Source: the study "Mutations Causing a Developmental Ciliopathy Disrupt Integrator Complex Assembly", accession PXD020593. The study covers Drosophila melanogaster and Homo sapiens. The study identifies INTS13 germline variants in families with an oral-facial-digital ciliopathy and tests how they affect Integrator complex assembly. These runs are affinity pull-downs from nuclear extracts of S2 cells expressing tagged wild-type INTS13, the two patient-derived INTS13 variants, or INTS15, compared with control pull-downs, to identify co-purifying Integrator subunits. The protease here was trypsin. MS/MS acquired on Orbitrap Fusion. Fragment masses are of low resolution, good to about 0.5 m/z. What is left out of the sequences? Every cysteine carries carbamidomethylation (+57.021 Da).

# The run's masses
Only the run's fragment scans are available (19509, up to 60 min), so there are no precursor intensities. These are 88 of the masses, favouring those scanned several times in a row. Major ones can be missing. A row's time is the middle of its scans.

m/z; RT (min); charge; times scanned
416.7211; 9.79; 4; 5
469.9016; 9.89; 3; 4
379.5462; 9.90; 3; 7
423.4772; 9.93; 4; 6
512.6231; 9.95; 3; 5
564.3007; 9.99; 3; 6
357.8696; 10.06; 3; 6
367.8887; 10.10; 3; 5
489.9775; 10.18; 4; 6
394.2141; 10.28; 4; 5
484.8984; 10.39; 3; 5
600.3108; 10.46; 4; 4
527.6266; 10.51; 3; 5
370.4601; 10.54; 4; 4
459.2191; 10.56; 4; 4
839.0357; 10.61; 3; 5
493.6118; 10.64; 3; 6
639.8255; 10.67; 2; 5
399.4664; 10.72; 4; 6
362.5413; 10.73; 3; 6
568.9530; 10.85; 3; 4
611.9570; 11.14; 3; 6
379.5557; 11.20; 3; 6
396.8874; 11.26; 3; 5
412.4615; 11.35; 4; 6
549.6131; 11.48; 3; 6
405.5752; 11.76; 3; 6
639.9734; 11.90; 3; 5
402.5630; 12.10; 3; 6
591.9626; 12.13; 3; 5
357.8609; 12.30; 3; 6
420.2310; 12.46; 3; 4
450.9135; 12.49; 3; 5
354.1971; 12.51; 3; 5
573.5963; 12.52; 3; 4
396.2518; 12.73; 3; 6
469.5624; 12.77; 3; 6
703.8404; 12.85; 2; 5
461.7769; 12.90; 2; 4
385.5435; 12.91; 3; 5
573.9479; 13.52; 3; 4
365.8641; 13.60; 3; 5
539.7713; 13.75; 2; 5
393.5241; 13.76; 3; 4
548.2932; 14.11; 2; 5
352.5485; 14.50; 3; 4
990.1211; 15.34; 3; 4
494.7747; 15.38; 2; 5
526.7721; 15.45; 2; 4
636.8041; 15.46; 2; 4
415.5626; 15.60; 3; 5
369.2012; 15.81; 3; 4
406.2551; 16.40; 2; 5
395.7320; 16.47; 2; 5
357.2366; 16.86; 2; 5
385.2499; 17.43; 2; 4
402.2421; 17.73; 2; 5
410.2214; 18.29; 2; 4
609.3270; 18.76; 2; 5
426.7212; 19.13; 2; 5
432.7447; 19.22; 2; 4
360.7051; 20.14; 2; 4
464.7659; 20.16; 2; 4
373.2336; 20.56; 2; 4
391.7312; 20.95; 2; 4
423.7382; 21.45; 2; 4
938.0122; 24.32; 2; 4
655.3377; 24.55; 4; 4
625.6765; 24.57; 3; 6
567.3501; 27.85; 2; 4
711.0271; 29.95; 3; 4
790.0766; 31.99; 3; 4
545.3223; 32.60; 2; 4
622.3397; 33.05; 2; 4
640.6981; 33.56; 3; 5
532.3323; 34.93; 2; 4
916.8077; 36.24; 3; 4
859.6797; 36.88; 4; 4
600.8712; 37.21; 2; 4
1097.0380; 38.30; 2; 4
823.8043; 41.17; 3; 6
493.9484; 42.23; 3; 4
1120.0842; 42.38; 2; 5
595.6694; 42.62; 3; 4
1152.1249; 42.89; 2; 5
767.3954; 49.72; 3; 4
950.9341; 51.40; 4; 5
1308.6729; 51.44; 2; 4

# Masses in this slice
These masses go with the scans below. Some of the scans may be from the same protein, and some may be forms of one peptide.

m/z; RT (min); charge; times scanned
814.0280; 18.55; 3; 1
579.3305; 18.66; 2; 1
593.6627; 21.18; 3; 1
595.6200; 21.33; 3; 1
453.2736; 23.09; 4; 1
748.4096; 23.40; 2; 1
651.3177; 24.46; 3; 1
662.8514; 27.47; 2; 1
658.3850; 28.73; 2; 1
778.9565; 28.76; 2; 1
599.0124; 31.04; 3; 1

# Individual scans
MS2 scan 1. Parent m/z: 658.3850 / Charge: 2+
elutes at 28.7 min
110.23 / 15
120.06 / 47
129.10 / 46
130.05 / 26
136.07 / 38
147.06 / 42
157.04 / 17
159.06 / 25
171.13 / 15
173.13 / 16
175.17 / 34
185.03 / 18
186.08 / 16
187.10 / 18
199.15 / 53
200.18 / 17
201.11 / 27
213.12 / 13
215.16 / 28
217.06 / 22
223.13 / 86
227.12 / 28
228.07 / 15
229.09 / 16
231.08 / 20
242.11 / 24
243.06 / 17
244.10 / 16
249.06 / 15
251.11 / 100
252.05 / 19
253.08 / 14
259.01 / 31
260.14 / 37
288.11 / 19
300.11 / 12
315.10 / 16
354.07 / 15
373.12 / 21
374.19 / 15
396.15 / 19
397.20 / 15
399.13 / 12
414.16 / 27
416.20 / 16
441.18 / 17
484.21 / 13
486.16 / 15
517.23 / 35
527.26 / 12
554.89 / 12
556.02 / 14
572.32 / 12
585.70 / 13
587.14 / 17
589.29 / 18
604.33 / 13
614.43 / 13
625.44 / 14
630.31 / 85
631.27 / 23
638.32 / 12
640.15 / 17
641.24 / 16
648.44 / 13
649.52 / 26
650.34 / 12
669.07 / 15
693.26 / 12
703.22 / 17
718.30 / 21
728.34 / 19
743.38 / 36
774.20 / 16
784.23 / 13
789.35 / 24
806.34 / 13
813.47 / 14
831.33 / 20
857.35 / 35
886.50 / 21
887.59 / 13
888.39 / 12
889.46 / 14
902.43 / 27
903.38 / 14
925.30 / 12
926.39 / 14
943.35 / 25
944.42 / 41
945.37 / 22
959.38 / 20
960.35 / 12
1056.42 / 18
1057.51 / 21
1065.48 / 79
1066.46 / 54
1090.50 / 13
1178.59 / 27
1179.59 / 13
Fragment annotation: {"129.10": "y1-H2O", "136.07": "immonium Y", "147.06": "y1", "223.13": "a2", "242.11": "y2-H2O", "251.11": "b2", "260.14": "y2", "373.12": "y3", "396.15": "b3-H2O", "414.16": "b3", "484.21": "y4-H2O", "527.26": "b4", "572.32": "y5-NH3", "589.29": "y5", "649.52": "precursor-H2O^2+", "789.35": "y7", "902.43": "y8", "903.38": "y8 13C", "943.35": "b8", "1065.48": "y9", "1066.46": "y9 13C", "1178.59": "y10", "1179.59": "y10 13C"}
Interpretation: HLYLSLSELLK
Match probability: 99%
Close rivals: n/a
Protein: General transcription factor IIH subunit 1 (Tfb1, Q960E8, Drosophila melanogaster)

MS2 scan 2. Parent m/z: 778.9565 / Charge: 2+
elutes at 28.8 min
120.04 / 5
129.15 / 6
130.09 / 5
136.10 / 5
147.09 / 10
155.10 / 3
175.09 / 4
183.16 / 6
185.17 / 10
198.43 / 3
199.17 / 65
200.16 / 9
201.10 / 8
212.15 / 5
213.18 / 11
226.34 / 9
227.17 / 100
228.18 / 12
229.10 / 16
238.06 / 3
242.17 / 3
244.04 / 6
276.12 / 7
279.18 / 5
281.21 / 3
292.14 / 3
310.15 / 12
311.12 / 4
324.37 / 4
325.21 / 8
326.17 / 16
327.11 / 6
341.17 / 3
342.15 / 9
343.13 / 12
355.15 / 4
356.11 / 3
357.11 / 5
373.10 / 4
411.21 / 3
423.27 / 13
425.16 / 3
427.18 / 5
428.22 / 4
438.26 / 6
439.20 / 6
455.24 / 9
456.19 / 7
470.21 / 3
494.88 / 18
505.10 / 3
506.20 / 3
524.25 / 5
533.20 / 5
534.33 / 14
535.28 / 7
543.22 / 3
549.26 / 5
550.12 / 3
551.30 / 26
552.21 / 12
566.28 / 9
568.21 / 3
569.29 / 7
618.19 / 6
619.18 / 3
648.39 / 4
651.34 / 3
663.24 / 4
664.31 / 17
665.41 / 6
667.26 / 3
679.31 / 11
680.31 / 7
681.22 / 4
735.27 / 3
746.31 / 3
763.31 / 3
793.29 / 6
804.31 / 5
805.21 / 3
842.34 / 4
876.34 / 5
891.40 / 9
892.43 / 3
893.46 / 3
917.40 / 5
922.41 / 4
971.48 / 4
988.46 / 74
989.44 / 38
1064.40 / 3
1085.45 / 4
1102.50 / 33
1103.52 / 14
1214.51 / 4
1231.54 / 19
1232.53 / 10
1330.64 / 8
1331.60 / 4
Fragment annotation: {"129.15": "y1-H2O", "136.10": "immonium Y", "147.09": "y1", "199.17": "a2", "227.17": "b2", "292.14": "y2-H2O", "310.15": "y2", "326.17": "b3", "423.27": "y3", "427.18": "a4", "455.24": "b4", "494.88": "y8^2+", "534.33": "y4-NH3", "535.28": "y4-NH3 13C", "551.30": "y4 or b5-H2O", "569.29": "b5", "648.39": "b6-H2O", "664.31": "y5", "665.41": "y5 13C", "763.31": "b7-NH3", "876.34": "b8-NH3", "891.40": "y7", "892.43": "y7 13C", "971.48": "y8-NH3", "988.46": "y8", "989.44": "y8 13C", "1102.50": "y9", "1103.52": "y9 13C", "1231.54": "y10", "1232.53": "y10 13C", "1330.64": "y11", "1331.60": "y11 13C"}
Interpretation: ILVENPNLLQLYK
Match probability: 99%
Close rivals: n/a
Protein: General transcription factor IIH subunit 1 (Tfb1, Q960E8, Drosophila melanogaster)

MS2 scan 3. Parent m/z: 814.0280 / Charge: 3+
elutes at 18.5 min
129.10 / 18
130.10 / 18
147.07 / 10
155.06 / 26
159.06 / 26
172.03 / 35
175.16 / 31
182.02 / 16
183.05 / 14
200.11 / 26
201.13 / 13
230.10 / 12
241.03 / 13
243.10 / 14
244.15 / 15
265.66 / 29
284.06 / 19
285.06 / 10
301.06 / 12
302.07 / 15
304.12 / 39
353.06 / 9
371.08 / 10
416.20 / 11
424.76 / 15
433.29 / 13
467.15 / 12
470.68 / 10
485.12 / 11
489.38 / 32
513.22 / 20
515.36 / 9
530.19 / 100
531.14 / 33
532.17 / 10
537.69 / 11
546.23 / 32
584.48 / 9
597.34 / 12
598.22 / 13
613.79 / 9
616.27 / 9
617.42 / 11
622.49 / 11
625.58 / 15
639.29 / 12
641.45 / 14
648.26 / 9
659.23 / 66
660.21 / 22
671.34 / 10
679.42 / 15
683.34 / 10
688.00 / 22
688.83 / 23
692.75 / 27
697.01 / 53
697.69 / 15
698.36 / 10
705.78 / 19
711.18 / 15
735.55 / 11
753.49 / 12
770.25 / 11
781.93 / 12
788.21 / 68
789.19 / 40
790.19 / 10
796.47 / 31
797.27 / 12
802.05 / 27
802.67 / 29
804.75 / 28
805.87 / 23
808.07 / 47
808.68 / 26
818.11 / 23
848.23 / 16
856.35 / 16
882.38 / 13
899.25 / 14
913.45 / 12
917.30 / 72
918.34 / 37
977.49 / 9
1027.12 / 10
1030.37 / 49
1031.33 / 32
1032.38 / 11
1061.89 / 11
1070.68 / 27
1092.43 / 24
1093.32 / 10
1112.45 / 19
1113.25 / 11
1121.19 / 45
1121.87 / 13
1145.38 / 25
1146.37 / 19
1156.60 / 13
Fragment annotation: {"159.06": "immonium W", "172.03": "a2", "175.16": "y1", "182.02": "b2-H2O", "200.11": "b2", "284.06": "b3-NH3", "301.06": "b3", "304.12": "y2", "371.08": "b4-NH3", "433.29": "y3", "485.12": "b5-NH3", "530.19": "y4", "531.14": "y4 13C", "546.23": "b10-H2O^2+", "598.22": "b6-NH3", "648.26": "b11^2+", "659.23": "y5", "660.21": "y5 13C", "705.78": "b12^2+", "770.25": "y6-H2O", "788.21": "y6", "789.19": "y6 13C", "808.07": "precursor-H2O^3+", "856.35": "y13^2+", "913.45": "y14^2+", "917.30": "y7", "918.34": "y7 13C", "1027.12": "y16^2+", "1030.37": "y8", "1031.33": "y8 13C", "1070.68": "y17^2+", "1121.19": "y18^2+", "1145.38": "y9", "1146.37": "y9 13C", "1156.60": "y19^2+"}
Interpretation: QATSNLNHENWDLEEEPEER
Match probability: 99%
Close rivals: n/a
Protein: Nuclear pore complex protein Nup50 (Nup50, Q7K0D8, Drosophila melanogaster)

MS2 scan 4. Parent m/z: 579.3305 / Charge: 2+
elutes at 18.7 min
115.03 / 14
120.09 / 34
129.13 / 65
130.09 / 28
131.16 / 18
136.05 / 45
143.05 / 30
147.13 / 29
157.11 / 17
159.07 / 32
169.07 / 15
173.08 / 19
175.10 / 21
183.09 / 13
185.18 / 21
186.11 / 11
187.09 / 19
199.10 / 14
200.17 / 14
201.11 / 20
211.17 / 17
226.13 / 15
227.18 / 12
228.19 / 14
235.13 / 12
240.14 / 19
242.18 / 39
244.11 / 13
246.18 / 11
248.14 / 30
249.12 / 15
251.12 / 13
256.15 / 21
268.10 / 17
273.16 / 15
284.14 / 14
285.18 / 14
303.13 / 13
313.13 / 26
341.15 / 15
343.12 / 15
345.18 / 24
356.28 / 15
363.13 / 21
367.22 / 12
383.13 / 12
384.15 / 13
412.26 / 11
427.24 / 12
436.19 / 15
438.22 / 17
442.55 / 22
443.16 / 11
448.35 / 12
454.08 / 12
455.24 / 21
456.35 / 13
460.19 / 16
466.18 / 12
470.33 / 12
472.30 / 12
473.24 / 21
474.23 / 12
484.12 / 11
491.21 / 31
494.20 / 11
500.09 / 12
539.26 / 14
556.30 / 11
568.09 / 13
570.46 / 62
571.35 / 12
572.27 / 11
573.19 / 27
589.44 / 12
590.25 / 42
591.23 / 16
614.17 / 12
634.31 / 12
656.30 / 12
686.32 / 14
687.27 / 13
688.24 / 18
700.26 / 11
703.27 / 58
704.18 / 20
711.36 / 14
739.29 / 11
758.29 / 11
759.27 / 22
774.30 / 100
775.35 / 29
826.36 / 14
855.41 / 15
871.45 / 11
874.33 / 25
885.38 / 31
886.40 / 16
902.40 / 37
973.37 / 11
Fragment annotation: {"115.03": "a2", "129.13": "y1-H2O", "143.05": "b2", "147.13": "y1", "228.19": "a3", "248.14": "y2", "256.15": "b3", "345.18": "y3-H2O", "363.13": "y3", "367.22": "b4-NH3", "384.15": "b4", "438.22": "b5-NH3", "455.24": "b5", "473.24": "y4-H2O", "491.21": "y4", "570.46": "precursor-H2O^2+", "590.25": "y5", "591.23": "y5 13C", "686.32": "y6-NH3", "703.27": "y6", "704.18": "y6 13C", "774.30": "y7", "775.35": "y7 13C", "902.40": "y8"}
Interpretation: AALQAIVQDTK
Match probability: 99%
Close rivals: n/a
Protein: Small ovary, isoform A (sov, Q9W3W6, Drosophila melanogaster)

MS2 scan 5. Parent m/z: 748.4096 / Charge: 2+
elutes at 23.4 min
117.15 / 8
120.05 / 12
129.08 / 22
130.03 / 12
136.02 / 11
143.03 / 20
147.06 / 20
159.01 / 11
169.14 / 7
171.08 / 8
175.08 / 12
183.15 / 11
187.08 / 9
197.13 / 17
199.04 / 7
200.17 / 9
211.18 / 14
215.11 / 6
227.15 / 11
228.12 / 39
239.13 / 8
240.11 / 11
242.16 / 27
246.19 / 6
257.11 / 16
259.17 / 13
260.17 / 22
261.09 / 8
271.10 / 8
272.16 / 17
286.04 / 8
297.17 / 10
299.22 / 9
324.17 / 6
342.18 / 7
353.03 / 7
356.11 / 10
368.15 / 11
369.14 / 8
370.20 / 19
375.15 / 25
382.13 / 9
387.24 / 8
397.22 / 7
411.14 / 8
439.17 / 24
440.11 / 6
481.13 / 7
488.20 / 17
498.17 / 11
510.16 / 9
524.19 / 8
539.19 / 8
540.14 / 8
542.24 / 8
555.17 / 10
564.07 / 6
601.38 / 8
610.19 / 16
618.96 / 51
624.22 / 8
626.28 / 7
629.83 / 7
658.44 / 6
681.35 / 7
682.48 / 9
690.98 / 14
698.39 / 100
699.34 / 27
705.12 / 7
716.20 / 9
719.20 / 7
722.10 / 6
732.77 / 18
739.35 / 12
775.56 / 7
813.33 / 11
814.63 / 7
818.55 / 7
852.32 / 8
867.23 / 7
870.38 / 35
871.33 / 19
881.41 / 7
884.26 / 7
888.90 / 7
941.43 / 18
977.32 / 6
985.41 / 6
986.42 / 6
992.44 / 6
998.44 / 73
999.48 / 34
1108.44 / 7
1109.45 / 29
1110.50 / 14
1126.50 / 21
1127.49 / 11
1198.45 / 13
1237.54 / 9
Fragment annotation: {"129.08": "y1-H2O", "143.03": "b2", "147.06": "y1", "242.16": "b3 or y2-H2O", "260.17": "y2", "342.18": "a4", "353.03": "b4-NH3", "370.20": "b4", "375.15": "y3", "481.13": "b5-NH3", "488.20": "y4", "498.17": "b5", "555.17": "b6", "601.38": "y5", "618.96": "y12-H2O^2+", "626.28": "b7", "681.35": "y6-NH3", "698.39": "y6", "699.34": "y6 13C", "739.35": "precursor-H2O^2+", "813.33": "y7", "870.38": "y8", "871.33": "y8 13C", "941.43": "y9", "998.44": "y10", "999.48": "y10 13C", "1126.50": "y11", "1127.49": "y11 13C", "1237.54": "y12-NH3"}
Interpretation: AAVQQGAGDPLLDLK
Match probability: 99%
Close rivals: n/a
Protein: General transcription factor IIH subunit 1 (Tfb1, Q960E8, Drosophila melanogaster)

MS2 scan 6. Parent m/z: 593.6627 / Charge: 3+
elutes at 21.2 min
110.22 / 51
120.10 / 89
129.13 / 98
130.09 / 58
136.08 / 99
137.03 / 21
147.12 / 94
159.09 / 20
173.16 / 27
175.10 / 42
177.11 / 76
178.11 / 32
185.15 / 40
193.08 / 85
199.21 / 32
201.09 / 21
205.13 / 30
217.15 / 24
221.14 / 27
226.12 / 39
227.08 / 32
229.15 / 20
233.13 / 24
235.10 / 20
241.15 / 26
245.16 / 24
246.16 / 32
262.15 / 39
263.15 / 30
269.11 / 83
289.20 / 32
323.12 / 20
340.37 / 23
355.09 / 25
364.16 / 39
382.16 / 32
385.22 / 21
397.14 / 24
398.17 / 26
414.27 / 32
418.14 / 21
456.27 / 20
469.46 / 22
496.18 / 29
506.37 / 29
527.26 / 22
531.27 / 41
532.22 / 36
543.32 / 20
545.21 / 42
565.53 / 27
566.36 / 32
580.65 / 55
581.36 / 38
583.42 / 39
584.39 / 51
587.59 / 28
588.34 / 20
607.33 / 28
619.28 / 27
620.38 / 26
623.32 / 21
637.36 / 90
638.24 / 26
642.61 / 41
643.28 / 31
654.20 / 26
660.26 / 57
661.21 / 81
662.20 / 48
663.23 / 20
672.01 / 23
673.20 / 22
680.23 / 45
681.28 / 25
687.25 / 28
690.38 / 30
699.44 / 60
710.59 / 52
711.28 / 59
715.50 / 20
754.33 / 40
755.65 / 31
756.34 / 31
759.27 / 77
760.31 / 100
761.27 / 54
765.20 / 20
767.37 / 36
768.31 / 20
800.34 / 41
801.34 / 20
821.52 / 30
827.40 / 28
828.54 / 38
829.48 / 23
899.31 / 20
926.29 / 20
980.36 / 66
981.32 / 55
Fragment annotation: {"110.22": "immonium H", "120.10": "immonium F", "129.13": "y1-H2O", "147.12": "y1", "229.15": "y2-NH3", "241.15": "a2", "246.16": "y2", "269.11": "b2", "382.16": "b3", "506.37": "y4", "545.21": "b11^2+ or b16^3+", "566.36": "b5", "580.65": "b12^2+", "607.33": "y12^2+", "619.28": "y5", "637.36": "b13^2+", "643.28": "y13^2+", "690.38": "y6", "699.44": "y14^2+", "711.28": "b14^2+", "756.34": "y15^2+", "767.37": "b8 or b15^2+", "821.52": "y16^2+", "827.40": "y7"}
Interpretation: HMLLASGGGQHAIFLVK
Match probability: 99%
Close rivals: n/a
Protein: Regulator of chromosome condensation (Rcc1, P25171, Drosophila melanogaster)

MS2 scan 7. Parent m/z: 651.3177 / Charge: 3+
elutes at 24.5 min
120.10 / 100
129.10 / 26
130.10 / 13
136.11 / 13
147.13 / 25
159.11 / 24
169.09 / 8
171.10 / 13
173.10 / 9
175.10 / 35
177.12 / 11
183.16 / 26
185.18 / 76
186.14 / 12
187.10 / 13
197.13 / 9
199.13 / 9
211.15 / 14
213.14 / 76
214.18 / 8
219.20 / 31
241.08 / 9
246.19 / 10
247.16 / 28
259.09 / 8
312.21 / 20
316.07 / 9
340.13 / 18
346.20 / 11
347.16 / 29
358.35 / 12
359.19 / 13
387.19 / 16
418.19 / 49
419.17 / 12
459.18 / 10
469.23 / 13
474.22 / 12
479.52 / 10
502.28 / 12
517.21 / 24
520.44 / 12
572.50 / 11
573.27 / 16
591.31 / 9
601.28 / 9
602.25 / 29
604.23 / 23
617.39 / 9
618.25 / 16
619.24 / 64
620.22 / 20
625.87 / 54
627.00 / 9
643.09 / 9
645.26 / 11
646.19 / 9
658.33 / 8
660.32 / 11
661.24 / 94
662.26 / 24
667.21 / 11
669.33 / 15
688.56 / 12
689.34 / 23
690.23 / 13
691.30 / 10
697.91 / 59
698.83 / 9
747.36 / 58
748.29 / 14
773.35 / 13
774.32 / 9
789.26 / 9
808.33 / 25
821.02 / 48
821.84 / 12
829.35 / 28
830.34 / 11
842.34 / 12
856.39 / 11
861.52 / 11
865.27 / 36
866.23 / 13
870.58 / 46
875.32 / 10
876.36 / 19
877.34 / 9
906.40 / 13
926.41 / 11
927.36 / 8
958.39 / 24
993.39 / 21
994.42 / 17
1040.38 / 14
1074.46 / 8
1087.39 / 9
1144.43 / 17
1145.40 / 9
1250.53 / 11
Fragment annotation: {"120.10": "immonium F", "175.10": "y1", "259.09": "b2-NH3 or y5^2+", "347.16": "y3", "418.19": "y4", "419.17": "y4 13C", "517.21": "y5", "601.28": "b5-H2O", "602.25": "b5-NH3", "604.23": "y6", "619.24": "b5", "620.22": "b5 13C", "645.26": "precursor-H2O^3+", "661.24": "y7", "662.26": "y7 13C", "667.21": "y13^2+", "808.33": "y8", "829.35": "b7", "830.34": "b7 13C", "865.27": "y9", "866.23": "y9 13C", "958.39": "b8", "1087.39": "b9", "1144.43": "b10", "1145.40": "b10 13C"}
Interpretation: KFEDVPLEEGFGSVAGDR
Match probability: 99%
Close rivals: n/a
Protein: General transcription factor IIH subunit 1 (Tfb1, Q960E8, Drosophila melanogaster)

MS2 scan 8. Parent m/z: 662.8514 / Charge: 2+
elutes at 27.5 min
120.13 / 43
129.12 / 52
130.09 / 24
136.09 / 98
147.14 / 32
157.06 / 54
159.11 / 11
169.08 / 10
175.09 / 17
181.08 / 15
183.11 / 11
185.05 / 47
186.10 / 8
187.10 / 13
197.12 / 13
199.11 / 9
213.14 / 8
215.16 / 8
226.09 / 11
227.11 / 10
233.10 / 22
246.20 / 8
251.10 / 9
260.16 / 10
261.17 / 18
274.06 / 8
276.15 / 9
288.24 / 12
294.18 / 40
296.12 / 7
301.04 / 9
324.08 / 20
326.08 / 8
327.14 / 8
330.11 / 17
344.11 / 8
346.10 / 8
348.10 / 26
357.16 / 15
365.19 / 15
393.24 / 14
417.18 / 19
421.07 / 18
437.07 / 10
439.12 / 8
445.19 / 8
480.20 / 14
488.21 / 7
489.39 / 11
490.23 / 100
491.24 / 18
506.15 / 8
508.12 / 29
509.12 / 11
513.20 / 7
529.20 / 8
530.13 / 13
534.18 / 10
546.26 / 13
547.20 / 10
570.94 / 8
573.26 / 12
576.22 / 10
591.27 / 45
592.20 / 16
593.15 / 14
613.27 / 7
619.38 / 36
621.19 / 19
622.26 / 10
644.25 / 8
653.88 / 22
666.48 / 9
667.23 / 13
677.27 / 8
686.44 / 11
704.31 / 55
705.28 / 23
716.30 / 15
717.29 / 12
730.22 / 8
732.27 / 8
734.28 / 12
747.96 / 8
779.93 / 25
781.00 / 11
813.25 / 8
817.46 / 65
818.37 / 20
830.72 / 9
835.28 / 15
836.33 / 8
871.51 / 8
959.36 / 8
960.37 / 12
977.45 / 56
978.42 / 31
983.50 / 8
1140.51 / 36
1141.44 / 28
Fragment annotation: {"120.13": "immonium F", "129.12": "y1-H2O", "136.09": "immonium Y", "147.14": "y1", "157.06": "a2", "185.05": "b2", "276.15": "y2-H2O", "294.18": "y2", "296.12": "y5^2+", "330.11": "b3-H2O", "348.10": "b3", "393.24": "y3", "480.20": "a4 or y8-H2O^2+", "489.39": "y8^2+", "490.23": "y4", "491.24": "y4 13C", "508.12": "b4", "509.12": "b4 13C", "570.94": "y9^2+", "573.26": "y5-H2O", "591.27": "y5", "592.20": "y5 13C", "619.38": "y10^2+", "621.19": "b5", "622.26": "b5 13C", "653.88": "precursor-H2O^2+", "704.31": "y6", "705.28": "y6 13C", "716.30": "b6-H2O", "734.28": "b6", "817.46": "y7", "818.37": "y7 13C", "835.28": "b7", "836.33": "b7 13C", "977.45": "y8", "978.42": "y8 13C", "1140.51": "y9", "1141.44": "y9 13C"}
Interpretation: SPYCILTPVFK
Match probability: 99%
Close rivals: n/a
Protein: Nuclear pore complex protein Nup50 (Nup50, Q7K0D8, Drosophila melanogaster)

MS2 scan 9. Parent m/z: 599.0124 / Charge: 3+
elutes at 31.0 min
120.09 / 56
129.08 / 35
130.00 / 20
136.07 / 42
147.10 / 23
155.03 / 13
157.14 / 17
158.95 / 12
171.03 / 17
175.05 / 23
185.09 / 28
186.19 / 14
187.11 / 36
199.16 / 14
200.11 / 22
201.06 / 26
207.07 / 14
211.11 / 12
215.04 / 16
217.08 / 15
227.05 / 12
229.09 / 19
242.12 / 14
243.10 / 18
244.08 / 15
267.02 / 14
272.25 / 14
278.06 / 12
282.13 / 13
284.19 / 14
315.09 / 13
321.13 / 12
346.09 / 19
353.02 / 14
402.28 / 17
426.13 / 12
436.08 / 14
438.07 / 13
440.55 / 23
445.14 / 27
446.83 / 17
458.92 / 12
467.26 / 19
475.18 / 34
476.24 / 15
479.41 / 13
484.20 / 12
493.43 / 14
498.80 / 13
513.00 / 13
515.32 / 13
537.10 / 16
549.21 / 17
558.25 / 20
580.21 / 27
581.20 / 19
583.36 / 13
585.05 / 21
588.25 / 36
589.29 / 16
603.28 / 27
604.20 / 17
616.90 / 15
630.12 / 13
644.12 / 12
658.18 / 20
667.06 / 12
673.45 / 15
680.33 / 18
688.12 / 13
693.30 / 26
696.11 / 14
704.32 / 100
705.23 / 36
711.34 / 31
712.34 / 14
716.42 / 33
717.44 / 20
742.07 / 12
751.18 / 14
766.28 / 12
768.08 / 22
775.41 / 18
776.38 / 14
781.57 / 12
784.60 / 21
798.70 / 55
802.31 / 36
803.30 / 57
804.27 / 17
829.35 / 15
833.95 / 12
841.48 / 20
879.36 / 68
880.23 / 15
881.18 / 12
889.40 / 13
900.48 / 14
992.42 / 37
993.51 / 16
Fragment annotation: {"129.08": "y1-H2O", "147.10": "y1", "187.11": "y3^2+", "201.06": "b2", "242.12": "y2-H2O", "243.10": "y2-NH3", "458.92": "y8^2+", "484.20": "y4-H2O", "580.21": "b5", "603.28": "y5", "693.30": "b6", "704.32": "y6", "705.23": "y6 13C", "803.30": "y7", "804.27": "y7 13C", "841.48": "y15^2+", "879.36": "b8", "880.23": "b8 13C", "992.42": "b9", "993.51": "b9 13C"}
Interpretation: LSEHLLGELVTTELLK
Match probability: 99%
Close rivals: n/a
Protein: LD32860p (CC8, Q7K3E9, Drosophila melanogaster)

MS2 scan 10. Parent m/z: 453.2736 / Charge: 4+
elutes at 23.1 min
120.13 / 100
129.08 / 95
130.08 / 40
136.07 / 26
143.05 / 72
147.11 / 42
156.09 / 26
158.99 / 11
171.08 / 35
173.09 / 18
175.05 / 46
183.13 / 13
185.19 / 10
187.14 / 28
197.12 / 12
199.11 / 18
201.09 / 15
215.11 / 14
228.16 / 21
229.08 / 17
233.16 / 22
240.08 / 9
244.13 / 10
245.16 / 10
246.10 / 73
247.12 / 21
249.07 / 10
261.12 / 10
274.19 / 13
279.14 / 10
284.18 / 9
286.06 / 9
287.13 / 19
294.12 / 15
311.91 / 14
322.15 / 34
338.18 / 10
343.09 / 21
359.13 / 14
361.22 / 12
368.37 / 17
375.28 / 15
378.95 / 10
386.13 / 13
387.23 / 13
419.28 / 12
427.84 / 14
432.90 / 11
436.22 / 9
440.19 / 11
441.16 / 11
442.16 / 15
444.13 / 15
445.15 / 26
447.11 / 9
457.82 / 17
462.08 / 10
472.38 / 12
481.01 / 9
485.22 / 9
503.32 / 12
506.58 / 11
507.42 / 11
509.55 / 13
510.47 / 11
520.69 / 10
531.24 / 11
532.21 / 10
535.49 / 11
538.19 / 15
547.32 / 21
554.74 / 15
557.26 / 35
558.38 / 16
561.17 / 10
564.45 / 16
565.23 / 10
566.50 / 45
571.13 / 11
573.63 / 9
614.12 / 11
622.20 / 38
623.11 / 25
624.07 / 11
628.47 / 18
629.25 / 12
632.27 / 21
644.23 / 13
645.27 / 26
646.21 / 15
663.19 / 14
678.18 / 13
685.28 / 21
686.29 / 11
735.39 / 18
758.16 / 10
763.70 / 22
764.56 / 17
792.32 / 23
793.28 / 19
Fragment annotation: {"129.08": "y1-H2O", "143.05": "a2", "147.11": "y1", "171.08": "b2", "246.10": "y2", "284.18": "b3", "359.13": "y3", "557.26": "y5", "558.38": "y5 13C", "564.45": "y10^2+", "566.50": "y16^3+", "628.47": "y11^2+", "685.28": "y6", "686.29": "y6 13C", "735.39": "y13^2+"}
Interpretation: LGLGDVKDVVEKPTIVK
Match probability: 99%
Close rivals: n/a
Protein: Regulator of chromosome condensation (Rcc1, P25171, Drosophila melanogaster)

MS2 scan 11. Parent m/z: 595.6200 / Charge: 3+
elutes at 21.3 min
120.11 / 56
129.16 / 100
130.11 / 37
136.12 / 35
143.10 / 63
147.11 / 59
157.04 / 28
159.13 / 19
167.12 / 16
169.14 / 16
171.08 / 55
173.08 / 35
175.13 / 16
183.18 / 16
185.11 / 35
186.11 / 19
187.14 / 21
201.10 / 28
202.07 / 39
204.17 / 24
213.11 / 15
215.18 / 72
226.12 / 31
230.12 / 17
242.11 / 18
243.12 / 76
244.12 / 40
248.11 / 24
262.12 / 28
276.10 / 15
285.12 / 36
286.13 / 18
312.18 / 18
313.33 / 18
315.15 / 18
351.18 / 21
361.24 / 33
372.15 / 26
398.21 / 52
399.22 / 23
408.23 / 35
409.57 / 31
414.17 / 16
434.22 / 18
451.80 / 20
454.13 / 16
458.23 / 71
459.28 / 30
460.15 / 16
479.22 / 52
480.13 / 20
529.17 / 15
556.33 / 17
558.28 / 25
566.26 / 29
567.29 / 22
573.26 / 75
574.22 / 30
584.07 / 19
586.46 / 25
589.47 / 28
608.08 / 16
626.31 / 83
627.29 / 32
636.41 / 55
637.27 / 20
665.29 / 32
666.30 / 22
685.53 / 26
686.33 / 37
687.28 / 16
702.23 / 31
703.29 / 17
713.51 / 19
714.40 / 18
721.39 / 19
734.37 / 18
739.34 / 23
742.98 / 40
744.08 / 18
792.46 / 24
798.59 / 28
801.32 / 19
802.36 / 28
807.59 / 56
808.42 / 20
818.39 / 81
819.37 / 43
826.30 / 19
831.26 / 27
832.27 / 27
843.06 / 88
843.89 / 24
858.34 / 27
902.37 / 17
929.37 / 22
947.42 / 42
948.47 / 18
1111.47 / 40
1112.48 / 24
Fragment annotation: {"120.11": "immonium F", "147.11": "y1", "202.07": "b2", "204.17": "y2", "351.18": "y3", "408.23": "y4", "479.22": "y5", "480.13": "y5 13C", "529.17": "b5-NH3", "556.33": "y11^2+", "626.31": "y6", "627.29": "y6 13C", "721.39": "y7-H2O", "739.34": "y7", "792.46": "y15^2+", "858.34": "b8", "1111.47": "y11", "1112.48": "y11 13C"}
Interpretation: SNNDDKPSTSLFAGFGK
Match probability: 99%
Close rivals: n/a
Protein: Nuclear pore complex protein Nup50 (Nup50, Q7K0D8, Drosophila melanogaster)

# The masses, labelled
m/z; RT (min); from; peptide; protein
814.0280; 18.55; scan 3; QATSNLNHENWDLEEEPEER; Nup50
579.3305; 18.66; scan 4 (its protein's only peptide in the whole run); AALQAIVQDTK; sov (rests on one peptide)
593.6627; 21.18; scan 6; HMLLASGGGQHAIFLVK; Rcc1
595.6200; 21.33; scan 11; SNNDDKPSTSLFAGFGK; Nup50
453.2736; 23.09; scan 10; LGLGDVKDVVEKPTIVK; Rcc1
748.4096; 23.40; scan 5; AAVQQGAGDPLLDLK; Tfb1
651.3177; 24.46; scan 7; KFEDVPLEEGFGSVAGDR; Tfb1
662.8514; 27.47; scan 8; SPYCILTPVFK; Nup50
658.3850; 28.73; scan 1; HLYLSLSELLK; Tfb1
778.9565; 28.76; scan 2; ILVENPNLLQLYK; Tfb1
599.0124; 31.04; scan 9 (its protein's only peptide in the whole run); LSEHLLGELVTTELLK; CC8 (rests on one peptide)

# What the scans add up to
- Scans 1, 2, 5 and 7: 4 peptides of General transcription factor IIH subunit 1 (Tfb1, Q960E8, Drosophila melanogaster). These scans cover residues 120-132, 256-288 and 498-508 of its 585 residues.
- Scans 3, 8 and 11: 3 peptides of Nuclear pore complex protein Nup50 (Nup50, Q7K0D8, Drosophila melanogaster). These scans cover residues 6-25, 217-227 and 384-400 of its 564 residues.
- Scans 6 and 10: 2 peptides of Regulator of chromosome condensation (Rcc1, P25171, Drosophila melanogaster). These scans cover residues 325-341 and 400-416 of its 547 residues.